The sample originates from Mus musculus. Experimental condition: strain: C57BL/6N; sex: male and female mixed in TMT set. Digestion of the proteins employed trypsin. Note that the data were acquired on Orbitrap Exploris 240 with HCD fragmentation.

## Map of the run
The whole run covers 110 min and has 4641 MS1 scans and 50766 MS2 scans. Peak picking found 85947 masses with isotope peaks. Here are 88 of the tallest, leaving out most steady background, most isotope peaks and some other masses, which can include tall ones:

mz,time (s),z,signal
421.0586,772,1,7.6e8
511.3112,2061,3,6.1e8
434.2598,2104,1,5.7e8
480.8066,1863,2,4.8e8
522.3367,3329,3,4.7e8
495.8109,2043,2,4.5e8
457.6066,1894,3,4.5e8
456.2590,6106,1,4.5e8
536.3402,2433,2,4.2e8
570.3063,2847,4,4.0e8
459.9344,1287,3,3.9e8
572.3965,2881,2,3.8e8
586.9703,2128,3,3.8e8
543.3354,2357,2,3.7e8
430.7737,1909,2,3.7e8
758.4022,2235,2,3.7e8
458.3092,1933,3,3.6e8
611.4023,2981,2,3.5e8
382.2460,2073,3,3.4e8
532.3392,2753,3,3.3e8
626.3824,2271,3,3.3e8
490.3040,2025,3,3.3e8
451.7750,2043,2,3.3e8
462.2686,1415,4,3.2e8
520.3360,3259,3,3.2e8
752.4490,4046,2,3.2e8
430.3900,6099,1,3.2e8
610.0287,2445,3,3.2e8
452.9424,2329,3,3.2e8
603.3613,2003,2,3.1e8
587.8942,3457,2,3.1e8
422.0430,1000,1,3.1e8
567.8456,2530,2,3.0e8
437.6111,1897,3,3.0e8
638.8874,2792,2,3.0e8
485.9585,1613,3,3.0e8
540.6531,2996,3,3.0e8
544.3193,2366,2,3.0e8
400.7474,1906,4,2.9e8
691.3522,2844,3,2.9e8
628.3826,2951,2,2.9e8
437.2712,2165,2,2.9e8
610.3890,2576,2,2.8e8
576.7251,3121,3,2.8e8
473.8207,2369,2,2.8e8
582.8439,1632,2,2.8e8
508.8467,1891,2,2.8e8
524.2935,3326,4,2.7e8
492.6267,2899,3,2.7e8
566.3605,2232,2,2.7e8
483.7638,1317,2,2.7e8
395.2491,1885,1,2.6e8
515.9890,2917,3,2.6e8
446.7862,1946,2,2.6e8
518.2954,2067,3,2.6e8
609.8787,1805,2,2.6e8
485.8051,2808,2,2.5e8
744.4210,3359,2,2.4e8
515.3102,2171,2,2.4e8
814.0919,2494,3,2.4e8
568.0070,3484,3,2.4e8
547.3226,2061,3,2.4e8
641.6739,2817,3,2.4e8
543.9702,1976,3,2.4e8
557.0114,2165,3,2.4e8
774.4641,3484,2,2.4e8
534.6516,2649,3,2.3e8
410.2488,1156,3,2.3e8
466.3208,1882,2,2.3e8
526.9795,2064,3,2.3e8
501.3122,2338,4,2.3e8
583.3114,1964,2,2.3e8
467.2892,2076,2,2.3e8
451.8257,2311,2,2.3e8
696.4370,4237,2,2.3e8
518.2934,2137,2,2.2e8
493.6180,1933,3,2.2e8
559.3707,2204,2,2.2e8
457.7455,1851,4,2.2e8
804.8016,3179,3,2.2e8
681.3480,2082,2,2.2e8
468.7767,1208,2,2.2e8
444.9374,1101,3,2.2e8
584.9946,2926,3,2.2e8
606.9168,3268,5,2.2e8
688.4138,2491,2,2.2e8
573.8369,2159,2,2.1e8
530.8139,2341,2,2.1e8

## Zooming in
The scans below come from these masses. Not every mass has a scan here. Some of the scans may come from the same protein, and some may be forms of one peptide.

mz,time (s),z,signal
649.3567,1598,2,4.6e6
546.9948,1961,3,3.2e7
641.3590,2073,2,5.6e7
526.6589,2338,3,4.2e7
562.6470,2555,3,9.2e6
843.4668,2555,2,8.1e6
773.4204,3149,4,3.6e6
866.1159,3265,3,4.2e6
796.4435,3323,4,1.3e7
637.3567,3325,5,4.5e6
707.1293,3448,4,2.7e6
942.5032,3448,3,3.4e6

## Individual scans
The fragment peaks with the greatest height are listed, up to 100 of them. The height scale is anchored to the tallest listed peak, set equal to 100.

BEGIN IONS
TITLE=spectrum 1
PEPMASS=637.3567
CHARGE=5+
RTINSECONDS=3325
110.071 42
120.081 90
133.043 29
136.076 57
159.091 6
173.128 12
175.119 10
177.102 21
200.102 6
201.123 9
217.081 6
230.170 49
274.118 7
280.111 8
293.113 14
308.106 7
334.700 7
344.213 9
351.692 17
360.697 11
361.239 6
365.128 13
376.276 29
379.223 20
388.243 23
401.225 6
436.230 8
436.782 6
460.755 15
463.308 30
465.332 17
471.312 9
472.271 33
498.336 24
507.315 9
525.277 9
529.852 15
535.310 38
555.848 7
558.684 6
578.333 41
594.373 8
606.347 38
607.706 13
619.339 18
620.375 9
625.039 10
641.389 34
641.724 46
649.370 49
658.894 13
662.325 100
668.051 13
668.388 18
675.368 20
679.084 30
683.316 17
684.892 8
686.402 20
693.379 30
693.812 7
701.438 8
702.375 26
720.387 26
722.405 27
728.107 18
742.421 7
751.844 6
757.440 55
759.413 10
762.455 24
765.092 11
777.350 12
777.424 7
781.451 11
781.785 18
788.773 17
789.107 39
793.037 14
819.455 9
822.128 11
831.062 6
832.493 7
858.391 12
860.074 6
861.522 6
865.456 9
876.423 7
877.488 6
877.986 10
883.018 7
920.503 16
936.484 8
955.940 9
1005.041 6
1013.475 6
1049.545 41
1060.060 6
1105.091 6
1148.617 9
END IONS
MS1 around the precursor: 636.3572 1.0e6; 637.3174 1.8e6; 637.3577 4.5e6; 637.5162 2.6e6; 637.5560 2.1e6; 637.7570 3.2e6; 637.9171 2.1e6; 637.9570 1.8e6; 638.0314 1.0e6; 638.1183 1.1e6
What it could be:
  [TMT6plex]-NQFTVAQYEK[TMT6plex]FEEDYVK[TMT6plex]K[TMT6plex], probability 99%
Assignments: {"376.28": "y1", "498.34": "y4(2+)", "555.85": "y5(2+)", "620.38": "y6(2+)", "684.89": "y7(2+)", "625.04": "y9(3+)", "668.05": "y10(3+)", "722.41": "y11(3+)", "765.09": "y12(3+)", "788.77": "y13(3+)", "344.21": "b1", "472.27": "b2", "619.34": "b3", "720.39": "b4", "819.46": "b5", "702.38": "b4-H2O", "120.08": "imm(F)", "136.08": "imm(Y)", "230.17": "cleaved tag", "668.39": "y10(3+) iso1", "789.11": "y13(3+) iso1"}

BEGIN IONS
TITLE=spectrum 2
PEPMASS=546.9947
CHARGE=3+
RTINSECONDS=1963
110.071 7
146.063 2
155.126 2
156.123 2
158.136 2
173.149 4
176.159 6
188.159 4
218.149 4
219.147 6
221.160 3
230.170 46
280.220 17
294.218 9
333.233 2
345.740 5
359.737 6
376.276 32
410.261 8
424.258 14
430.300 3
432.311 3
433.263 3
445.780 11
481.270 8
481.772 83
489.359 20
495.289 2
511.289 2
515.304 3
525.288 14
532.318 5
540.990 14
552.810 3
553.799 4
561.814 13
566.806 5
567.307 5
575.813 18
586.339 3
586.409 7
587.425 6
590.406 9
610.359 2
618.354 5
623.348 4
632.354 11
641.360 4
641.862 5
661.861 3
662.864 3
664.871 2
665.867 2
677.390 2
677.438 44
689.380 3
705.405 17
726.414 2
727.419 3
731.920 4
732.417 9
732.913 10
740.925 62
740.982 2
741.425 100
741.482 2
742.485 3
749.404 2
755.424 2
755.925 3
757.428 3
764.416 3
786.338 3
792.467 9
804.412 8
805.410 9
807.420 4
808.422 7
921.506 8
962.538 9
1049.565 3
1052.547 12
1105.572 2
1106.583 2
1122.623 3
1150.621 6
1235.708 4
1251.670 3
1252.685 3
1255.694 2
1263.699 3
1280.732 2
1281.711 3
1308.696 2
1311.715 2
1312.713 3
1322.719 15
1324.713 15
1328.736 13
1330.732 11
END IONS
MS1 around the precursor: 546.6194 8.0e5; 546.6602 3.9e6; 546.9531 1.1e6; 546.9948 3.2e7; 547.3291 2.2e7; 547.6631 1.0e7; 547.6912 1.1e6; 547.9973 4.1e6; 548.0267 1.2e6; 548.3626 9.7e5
What it could be:
  [TMT6plex]-K[TMT6plex]MEDSTLK[TMT6plex], probability 99%
Assignments: {"376.28": "y1", "489.36": "y2", "590.41": "y3", "677.44": "y4", "792.47": "y5", "921.51": "y6", "1052.55": "y7", "587.43": "b1", "294.22": "b1(2+)", "359.74": "b2(2+)", "424.26": "b3(2+)", "962.54": "b4", "481.77": "b4(2+)", "1049.57": "b5", "525.29": "b5(2+)", "1150.62": "b6", "575.81": "b6(2+)", "1263.70": "b7", "632.35": "b7(2+)", "566.81": "b6-H2O(2+)", "623.35": "b7-H2O(2+)", "1122.62": "a6", "1235.71": "a7", "540.99": "p-H2O(3+)", "230.17": "cleaved tag", "567.31": "b6-H2O(2+) iso1"}

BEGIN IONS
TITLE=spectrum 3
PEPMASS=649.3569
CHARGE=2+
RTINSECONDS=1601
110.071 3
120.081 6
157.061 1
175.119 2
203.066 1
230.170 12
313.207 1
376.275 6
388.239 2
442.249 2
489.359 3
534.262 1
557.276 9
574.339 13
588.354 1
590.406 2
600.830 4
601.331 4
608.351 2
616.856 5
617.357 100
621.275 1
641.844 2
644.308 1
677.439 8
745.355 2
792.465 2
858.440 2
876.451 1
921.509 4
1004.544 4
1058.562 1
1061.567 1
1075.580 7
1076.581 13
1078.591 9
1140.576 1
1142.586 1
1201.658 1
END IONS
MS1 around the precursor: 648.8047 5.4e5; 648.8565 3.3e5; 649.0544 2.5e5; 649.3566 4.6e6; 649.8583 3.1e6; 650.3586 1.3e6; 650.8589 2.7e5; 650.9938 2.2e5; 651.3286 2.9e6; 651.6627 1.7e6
Relative to scan 2, this peptide measures about 341.26 Da lighter. Recurring here: that scan's y1, y2, y3, y4, y5 and y6. Shifted by that mass: scan 2's b4 to 621.28 (b3 here).
What it could be:
  [TMT6plex]-M[Oxidation]EDSTLK[TMT6plex], probability 90%
Assignments: {"376.28": "y1", "489.36": "y2", "590.41": "y3", "677.44": "y4", "792.47": "y5", "921.51": "y6", "621.28": "b3", "442.25": "b2-CH4SO", "557.28": "b3-CH4SO", "644.31": "b4-CH4SO", "745.36": "b5-CH4SO", "858.44": "b6-CH4SO", "617.36": "p-CH4SO(2+)", "230.17": "cleaved tag"}

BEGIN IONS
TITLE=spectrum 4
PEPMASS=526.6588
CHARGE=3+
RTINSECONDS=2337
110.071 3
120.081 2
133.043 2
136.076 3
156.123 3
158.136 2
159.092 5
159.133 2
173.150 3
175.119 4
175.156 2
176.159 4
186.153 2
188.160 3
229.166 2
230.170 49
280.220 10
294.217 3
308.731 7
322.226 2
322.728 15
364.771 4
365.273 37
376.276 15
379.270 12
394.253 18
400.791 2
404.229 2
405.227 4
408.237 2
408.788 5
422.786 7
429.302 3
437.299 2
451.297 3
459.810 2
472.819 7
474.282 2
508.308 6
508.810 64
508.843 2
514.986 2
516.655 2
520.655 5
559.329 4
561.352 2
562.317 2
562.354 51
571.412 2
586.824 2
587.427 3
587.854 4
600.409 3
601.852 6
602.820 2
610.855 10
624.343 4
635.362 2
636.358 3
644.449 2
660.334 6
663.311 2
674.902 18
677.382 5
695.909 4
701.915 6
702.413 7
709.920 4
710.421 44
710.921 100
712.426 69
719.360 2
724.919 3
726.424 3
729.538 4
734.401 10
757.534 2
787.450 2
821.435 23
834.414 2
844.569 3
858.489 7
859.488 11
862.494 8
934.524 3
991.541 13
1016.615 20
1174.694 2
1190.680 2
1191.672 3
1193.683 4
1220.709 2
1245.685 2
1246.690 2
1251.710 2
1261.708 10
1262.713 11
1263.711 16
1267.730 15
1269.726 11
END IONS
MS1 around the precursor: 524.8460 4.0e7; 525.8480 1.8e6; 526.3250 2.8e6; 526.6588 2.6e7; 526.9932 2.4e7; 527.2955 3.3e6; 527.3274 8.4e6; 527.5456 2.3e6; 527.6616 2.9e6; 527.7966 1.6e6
What it could be:
  [TMT6plex]-K[TMT6plex]GISGDWK[TMT6plex], probability 99%
Assignments: {"376.28": "y1", "562.35": "y2", "677.38": "y3", "734.40": "y4", "821.44": "y5", "934.52": "y6", "991.54": "y7", "587.43": "b1", "294.22": "b1(2+)", "644.45": "b2", "322.73": "b2(2+)", "757.53": "b3", "379.27": "b3(2+)", "844.57": "b4", "422.79": "b4(2+)", "451.30": "b5(2+)", "1016.62": "b6", "508.81": "b6(2+)", "601.85": "b7(2+)", "729.54": "a3", "520.66": "p-H2O(3+)", "159.09": "imm(W)", "230.17": "cleaved tag"}

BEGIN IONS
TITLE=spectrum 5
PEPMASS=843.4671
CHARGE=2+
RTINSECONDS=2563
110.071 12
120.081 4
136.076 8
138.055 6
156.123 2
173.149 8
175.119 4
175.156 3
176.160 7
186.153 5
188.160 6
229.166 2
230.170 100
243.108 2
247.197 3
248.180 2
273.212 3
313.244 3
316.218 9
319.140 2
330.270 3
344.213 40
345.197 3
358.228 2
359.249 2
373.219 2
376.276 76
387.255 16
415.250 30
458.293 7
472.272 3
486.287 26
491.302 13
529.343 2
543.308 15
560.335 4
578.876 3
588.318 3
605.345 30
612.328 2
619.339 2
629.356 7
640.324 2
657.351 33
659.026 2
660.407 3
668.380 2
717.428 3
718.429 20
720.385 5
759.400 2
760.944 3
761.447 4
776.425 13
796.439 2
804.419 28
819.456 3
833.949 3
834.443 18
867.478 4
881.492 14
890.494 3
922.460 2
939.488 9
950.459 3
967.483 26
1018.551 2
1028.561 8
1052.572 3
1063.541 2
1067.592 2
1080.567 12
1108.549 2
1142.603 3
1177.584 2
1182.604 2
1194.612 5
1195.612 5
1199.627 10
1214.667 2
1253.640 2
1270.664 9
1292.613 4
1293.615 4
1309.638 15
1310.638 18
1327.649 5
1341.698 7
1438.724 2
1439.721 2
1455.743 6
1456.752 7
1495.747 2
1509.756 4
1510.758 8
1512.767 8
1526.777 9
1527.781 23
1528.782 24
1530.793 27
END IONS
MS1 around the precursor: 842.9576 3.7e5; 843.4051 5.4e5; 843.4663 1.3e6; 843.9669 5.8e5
Against scan 1, the neutral mass is about 1496.83 Da lighter. Recurring here: scan 1's b1, b2, b3, b4, b5 and y1.
What it could be:
  [TMT6plex]-NQFTVAQYEK[TMT6plex], probability 99%
Assignments: {"376.28": "y1", "668.38": "y3", "796.44": "y4", "867.48": "y5", "1067.59": "y7", "1214.67": "y8", "344.21": "b1", "472.27": "b2", "619.34": "b3", "720.39": "b4", "819.46": "b5", "890.49": "b6", "1018.55": "b7", "359.25": "y1-NH3", "316.22": "a1", "120.08": "imm(F)", "136.08": "imm(Y)", "230.17": "cleaved tag"}
Likely co-fragmented peptide: [TMT6plex]-NAAGNFYINDK[TMT6plex], charge 2, m/z 842.96; its peaks: b2 415.25, b3 486.29, y2 491.30, b4 543.31, y3 605.35, b5 657.35, y4 718.43, b6 804.42, y5 881.49, b7 967.48, y6 1028.56, b8 1080.57, y7 1142.60, b9 1194.61, y8 1199.63, y9 1270.66, b10 1309.64, y10 1341.70

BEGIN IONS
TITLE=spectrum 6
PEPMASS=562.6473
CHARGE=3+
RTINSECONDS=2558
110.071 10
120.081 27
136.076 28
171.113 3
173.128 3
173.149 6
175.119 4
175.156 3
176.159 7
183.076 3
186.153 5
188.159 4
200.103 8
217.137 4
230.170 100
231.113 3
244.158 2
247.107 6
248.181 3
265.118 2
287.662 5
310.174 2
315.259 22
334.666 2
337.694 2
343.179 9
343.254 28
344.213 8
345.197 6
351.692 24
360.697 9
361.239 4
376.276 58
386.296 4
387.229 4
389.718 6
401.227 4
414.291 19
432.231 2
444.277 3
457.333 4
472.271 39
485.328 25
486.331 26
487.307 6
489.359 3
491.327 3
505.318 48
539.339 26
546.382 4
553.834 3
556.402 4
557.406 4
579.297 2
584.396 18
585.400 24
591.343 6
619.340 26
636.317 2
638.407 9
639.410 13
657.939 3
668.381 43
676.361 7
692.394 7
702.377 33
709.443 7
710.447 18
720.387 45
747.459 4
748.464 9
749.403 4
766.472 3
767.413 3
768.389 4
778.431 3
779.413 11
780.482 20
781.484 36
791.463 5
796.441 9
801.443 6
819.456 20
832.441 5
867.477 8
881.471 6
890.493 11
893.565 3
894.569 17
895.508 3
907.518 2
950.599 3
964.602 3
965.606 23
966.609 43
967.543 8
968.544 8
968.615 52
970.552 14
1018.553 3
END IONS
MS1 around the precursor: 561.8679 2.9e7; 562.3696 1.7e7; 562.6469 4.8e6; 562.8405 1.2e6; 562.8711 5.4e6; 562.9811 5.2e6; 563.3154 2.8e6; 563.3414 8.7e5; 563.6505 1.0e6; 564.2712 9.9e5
Same neutral mass as scan 5, in a different charge state and at about the same time. Shared peaks include scan 5's b4, b5, b6, b7, y1, y3, y4 and y5.
What it could be:
  [TMT6plex]-NQFTVAQYEK[TMT6plex], probability 99%
Assignments: {"376.28": "y1", "505.32": "y2", "668.38": "y3", "796.44": "y4", "867.48": "y5", "344.21": "b1", "472.27": "b2", "619.34": "b3", "720.39": "b4", "819.46": "b5", "890.49": "b6", "1018.55": "b7", "487.31": "y2-H2O", "244.16": "y2-H2O(2+)", "778.43": "y4-H2O", "779.41": "y4-NH3", "389.72": "y4-H2O(2+)", "702.38": "b4-H2O", "801.44": "b5-H2O", "444.28": "a2", "591.34": "a3", "692.39": "a4", "791.46": "a5", "120.08": "imm(F)", "136.08": "imm(Y)", "230.17": "cleaved tag"}

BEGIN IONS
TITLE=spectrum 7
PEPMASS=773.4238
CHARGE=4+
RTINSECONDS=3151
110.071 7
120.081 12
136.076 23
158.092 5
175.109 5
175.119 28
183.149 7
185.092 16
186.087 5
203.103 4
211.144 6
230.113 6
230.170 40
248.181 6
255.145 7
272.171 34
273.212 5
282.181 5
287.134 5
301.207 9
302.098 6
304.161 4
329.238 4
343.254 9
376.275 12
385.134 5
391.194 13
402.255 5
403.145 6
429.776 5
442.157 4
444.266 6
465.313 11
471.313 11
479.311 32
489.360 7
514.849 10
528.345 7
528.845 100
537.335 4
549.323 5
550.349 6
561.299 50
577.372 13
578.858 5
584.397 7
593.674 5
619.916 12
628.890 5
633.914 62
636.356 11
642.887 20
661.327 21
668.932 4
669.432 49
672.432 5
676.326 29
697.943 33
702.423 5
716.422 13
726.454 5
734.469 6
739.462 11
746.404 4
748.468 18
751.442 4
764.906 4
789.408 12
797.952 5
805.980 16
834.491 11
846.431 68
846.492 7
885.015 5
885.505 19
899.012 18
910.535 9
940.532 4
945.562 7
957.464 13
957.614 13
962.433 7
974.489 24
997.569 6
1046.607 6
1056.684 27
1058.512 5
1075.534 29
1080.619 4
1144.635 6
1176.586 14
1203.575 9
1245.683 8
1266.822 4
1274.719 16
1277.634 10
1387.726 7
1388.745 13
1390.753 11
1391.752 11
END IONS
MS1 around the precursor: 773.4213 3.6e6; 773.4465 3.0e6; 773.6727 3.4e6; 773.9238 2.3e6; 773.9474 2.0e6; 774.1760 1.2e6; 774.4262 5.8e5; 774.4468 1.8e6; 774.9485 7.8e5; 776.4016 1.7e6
What it could be: no peptide assigned

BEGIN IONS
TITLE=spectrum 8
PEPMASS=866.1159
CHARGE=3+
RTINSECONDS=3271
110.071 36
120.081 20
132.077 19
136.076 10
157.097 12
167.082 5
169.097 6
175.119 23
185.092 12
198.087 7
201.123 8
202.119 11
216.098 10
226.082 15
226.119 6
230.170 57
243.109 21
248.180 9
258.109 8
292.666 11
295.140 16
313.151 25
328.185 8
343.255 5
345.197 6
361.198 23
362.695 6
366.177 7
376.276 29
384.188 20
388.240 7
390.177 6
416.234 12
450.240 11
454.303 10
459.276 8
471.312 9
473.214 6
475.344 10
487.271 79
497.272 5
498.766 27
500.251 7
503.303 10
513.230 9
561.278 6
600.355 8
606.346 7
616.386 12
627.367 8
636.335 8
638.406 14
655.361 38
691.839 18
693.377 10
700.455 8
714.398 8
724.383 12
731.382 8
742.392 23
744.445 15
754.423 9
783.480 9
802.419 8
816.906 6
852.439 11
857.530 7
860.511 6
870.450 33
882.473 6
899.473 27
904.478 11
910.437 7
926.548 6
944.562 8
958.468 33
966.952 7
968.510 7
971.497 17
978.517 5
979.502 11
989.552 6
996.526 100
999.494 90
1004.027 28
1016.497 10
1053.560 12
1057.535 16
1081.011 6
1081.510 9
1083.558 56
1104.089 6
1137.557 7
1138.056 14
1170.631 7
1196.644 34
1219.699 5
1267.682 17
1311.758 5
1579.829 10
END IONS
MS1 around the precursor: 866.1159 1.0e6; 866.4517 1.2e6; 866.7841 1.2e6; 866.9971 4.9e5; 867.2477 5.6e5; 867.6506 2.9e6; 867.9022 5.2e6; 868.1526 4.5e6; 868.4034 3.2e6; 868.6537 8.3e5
What it could be:
  NQFTVAQYEK[TMT6plex]FEEDYVK[TMT6plex], probability 90%
Assignments: {"376.28": "y1", "475.34": "y2", "638.41": "y3", "882.47": "y5", "904.48": "y10(2+)", "968.51": "y11(2+)", "1004.03": "y12(2+)", "1053.56": "y13(2+)", "1104.09": "y14(2+)", "243.11": "b2", "390.18": "b3", "226.08": "b2-NH3", "473.21": "b4-H2O", "120.08": "imm(F)", "136.08": "imm(Y)", "230.17": "cleaved tag"}

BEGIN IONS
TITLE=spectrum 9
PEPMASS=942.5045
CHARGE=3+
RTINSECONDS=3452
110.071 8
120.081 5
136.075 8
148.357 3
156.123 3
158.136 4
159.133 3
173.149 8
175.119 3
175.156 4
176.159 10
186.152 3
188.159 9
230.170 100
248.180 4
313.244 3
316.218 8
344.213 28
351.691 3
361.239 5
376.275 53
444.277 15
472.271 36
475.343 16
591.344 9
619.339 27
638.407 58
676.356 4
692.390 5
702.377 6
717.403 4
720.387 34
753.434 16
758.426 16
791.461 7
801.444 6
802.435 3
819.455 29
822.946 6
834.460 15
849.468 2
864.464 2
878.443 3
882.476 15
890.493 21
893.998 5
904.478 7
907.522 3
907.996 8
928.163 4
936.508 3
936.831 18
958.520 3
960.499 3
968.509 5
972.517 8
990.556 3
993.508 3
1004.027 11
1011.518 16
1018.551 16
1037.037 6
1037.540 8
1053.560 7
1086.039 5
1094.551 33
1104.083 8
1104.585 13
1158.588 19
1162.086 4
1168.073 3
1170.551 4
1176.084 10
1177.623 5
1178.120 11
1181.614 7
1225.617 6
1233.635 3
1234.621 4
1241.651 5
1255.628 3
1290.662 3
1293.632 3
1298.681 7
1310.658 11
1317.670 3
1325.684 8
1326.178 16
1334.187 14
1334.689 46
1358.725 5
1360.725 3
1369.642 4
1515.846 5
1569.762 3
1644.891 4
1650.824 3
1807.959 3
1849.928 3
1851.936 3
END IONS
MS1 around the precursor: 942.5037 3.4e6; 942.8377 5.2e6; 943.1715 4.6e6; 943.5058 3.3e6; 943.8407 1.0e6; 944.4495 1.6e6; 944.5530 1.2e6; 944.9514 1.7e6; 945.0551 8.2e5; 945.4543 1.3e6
Against scan 8, this peptide measures about 229.17 Da heavier. The peaks in common include that scan's y2, y3, y5, y10(2+), y11(2+), y12(2+), y13(2+) and y14(2+). Moved by the same mass: that scan's b2 to 472.27, b3 to 619.34.
What it could be:
  [TMT6plex]-NQFTVAQYEK[TMT6plex]FEEDYVK[TMT6plex], probability 99%
Assignments: {"376.28": "y1", "475.34": "y2", "638.41": "y3", "753.43": "y4", "882.48": "y5", "1011.52": "y6", "1158.59": "y7", "1515.85": "y8", "758.43": "y8(2+)", "1644.89": "y9", "822.95": "y9(2+)", "1807.96": "y10", "904.48": "y10(2+)", "968.51": "y11(2+)", "1004.03": "y12(2+)", "1053.56": "y13(2+)", "1104.08": "y14(2+)", "1177.62": "y15(2+)", "1241.65": "y16(2+)", "344.21": "b1", "472.27": "b2", "619.34": "b3", "720.39": "b4", "819.46": "b5", "890.49": "b6", "1018.55": "b7", "1181.61": "b8", "1310.66": "b9", "834.46": "b10(2+)", "908.00": "b11(2+)", "972.52": "b12(2+)", "1037.04": "b13(2+)", "1094.55": "b14(2+)", "1176.08": "b15(2+)", "1225.62": "b16(2+)", "864.46": "y5-H2O", "993.51": "y6-H2O", "702.38": "b4-H2O", "801.44": "b5-H2O", "802.44": "b5-NH3", "1293.63": "b9-NH3", "1086.04": "b14-NH3(2+)", "316.22": "a1", "444.28": "a2", "591.34": "a3", "692.39": "a4", "791.46": "a5", "990.56": "a7", "936.51": "p-H2O(3+)", "936.83": "p-NH3(3+)", "120.08": "imm(F)", "136.08": "imm(Y)", "230.17": "cleaved tag", "1037.54": "b13(2+) iso1", "1104.59": "y14(2+) iso1", "1178.12": "y15(2+) iso1"}

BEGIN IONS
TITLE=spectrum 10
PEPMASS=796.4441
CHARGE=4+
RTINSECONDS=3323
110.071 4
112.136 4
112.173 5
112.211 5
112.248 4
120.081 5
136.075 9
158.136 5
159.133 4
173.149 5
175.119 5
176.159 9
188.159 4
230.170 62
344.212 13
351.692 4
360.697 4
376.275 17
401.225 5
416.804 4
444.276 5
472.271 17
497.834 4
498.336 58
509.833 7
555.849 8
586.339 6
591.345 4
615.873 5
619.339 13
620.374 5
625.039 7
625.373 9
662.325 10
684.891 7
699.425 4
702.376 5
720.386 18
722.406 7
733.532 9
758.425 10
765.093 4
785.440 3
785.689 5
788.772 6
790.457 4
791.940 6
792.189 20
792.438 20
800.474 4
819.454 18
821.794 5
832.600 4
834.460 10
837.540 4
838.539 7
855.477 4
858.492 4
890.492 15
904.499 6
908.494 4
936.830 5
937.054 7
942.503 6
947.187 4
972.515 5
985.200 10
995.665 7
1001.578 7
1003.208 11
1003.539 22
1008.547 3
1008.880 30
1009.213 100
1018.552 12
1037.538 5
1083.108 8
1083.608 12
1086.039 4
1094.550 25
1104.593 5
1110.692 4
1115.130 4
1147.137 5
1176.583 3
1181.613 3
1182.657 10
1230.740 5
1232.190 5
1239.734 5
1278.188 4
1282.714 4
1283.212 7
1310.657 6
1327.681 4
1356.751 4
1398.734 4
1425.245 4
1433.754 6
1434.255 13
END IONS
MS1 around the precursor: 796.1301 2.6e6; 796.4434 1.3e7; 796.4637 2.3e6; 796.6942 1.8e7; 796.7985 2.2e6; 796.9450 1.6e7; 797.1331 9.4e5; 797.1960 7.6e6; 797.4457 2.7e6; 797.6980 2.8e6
The same neutral mass as scan 1, at another charge and at about the same time. Shared peaks include scan 1's y4(2+), y5(2+), y6(2+), y7(2+), y9(3+), y11(3+), y12(3+) and y13(3+).
What it could be:
  [TMT6plex]-NQFTVAQYEK[TMT6plex]FEEDYVK[TMT6plex]K[TMT6plex], probability 99%
Assignments: {"376.28": "y1", "733.53": "y2", "832.60": "y3", "416.80": "y3(2+)", "995.67": "y4", "498.34": "y4(2+)", "1110.69": "y5", "555.85": "y5(2+)", "1239.73": "y6", "620.37": "y6(2+)", "684.89": "y7(2+)", "758.43": "y8(2+)", "937.05": "y9(2+)", "625.04": "y9(3+)", "1001.58": "y10(2+)", "1083.11": "y11(2+)", "722.41": "y11(3+)", "1147.14": "y12(2+)", "765.09": "y12(3+)", "1182.66": "y13(2+)", "788.77": "y13(3+)", "1232.19": "y14(2+)", "821.79": "y14(3+)", "1282.71": "y15(2+)", "855.48": "y15(3+)", "904.50": "y16(3+)", "947.19": "y17(3+)", "344.21": "b1", "472.27": "b2", "619.34": "b3", "720.39": "b4", "819.45": "b5", "890.49": "b6", "1018.55": "b7", "1181.61": "b8", "1310.66": "b9", "834.46": "b10(2+)", "972.52": "b12(2+)", "1094.55": "b14(2+)", "702.38": "b4-H2O", "1086.04": "b14-NH3(2+)", "444.28": "a2", "591.35": "a3", "791.94": "p-H2O(4+)", "792.19": "p-NH3(4+)", "120.08": "imm(F)", "136.08": "imm(Y)", "230.17": "cleaved tag", "625.37": "y9(3+) iso1", "792.44": "p-NH3(4+) iso1", "1083.61": "y11(2+) iso1", "1283.21": "y15(2+) iso1"}

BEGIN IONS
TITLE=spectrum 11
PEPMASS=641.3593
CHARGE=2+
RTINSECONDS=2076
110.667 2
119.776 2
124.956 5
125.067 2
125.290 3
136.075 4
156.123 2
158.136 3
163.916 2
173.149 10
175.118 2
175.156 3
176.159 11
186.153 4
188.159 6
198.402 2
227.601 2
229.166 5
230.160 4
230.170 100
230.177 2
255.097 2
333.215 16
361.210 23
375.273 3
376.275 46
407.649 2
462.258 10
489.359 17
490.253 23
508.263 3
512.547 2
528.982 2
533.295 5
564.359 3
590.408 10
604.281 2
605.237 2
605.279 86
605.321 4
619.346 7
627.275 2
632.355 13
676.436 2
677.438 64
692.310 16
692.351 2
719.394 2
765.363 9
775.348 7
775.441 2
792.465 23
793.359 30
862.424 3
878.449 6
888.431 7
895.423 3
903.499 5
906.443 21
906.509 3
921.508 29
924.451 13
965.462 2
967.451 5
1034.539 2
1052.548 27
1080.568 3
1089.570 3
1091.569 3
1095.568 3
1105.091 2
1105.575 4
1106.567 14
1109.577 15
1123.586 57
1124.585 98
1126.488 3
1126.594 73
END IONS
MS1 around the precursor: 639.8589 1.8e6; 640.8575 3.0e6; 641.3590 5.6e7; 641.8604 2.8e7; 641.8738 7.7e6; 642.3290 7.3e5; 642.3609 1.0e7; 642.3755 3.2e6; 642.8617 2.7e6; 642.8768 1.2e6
Against scan 3, this peptide measures about 16.00 Da lighter. Shared peaks include scan 3's y1, y2, y3, y4, y5 and y6. Shifted by that mass: that scan's b3 to 605.28.
What it could be:
  [TMT6plex]-MEDSTLK[TMT6plex], probability 99%
Assignments: {"376.28": "y1", "489.36": "y2", "590.41": "y3", "677.44": "y4", "792.47": "y5", "921.51": "y6", "361.21": "b1", "490.25": "b2", "605.28": "b3", "692.31": "b4", "793.36": "b5", "906.44": "b6", "775.44": "y5-NH3", "903.50": "y6-H2O", "775.35": "b5-H2O", "888.43": "b6-H2O", "333.22": "a1", "462.26": "a2", "765.36": "a5", "878.45": "a6", "632.36": "p-H2O(2+)", "230.17": "cleaved tag"}

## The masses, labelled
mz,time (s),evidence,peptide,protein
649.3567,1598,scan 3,[TMT6plex]-M[Oxidation]EDSTLK[TMT6plex],Sult1d1
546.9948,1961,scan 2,[TMT6plex]-K[TMT6plex]MEDSTLK[TMT6plex],Sult1d1
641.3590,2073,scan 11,[TMT6plex]-MEDSTLK[TMT6plex],Sult1d1
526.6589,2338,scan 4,[TMT6plex]-K[TMT6plex]GISGDWK[TMT6plex],Sult1d1 (or a close relative)
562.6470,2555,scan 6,[TMT6plex]-NQFTVAQYEK[TMT6plex],Sult1d1
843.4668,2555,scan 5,[TMT6plex]-NQFTVAQYEK[TMT6plex],Sult1d1
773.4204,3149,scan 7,unknown,-
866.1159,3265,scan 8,NQFTVAQYEK[TMT6plex]FEEDYVK[TMT6plex],Sult1d1
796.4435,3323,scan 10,[TMT6plex]-NQFTVAQYEK[TMT6plex]FEEDYVK[TMT6plex]K[TMT6plex],Sult1d1
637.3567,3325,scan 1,[TMT6plex]-NQFTVAQYEK[TMT6plex]FEEDYVK[TMT6plex]K[TMT6plex],Sult1d1
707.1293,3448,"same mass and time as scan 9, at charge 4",[TMT6plex]-NQFTVAQYEK[TMT6plex]FEEDYVK[TMT6plex],Sult1d1
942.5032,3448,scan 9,[TMT6plex]-NQFTVAQYEK[TMT6plex]FEEDYVK[TMT6plex],Sult1d1

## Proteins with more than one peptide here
- Scans 1, 2, 3, 4, 5, 6, 8, 9, 10 and 11: 6 peptides of Sulfotransferase 1 family member D1 (Sult1d1, Q3UZZ6). These scans cover residues 258-290 of its 295 residues. 1 of the peptides could also come from a close relative.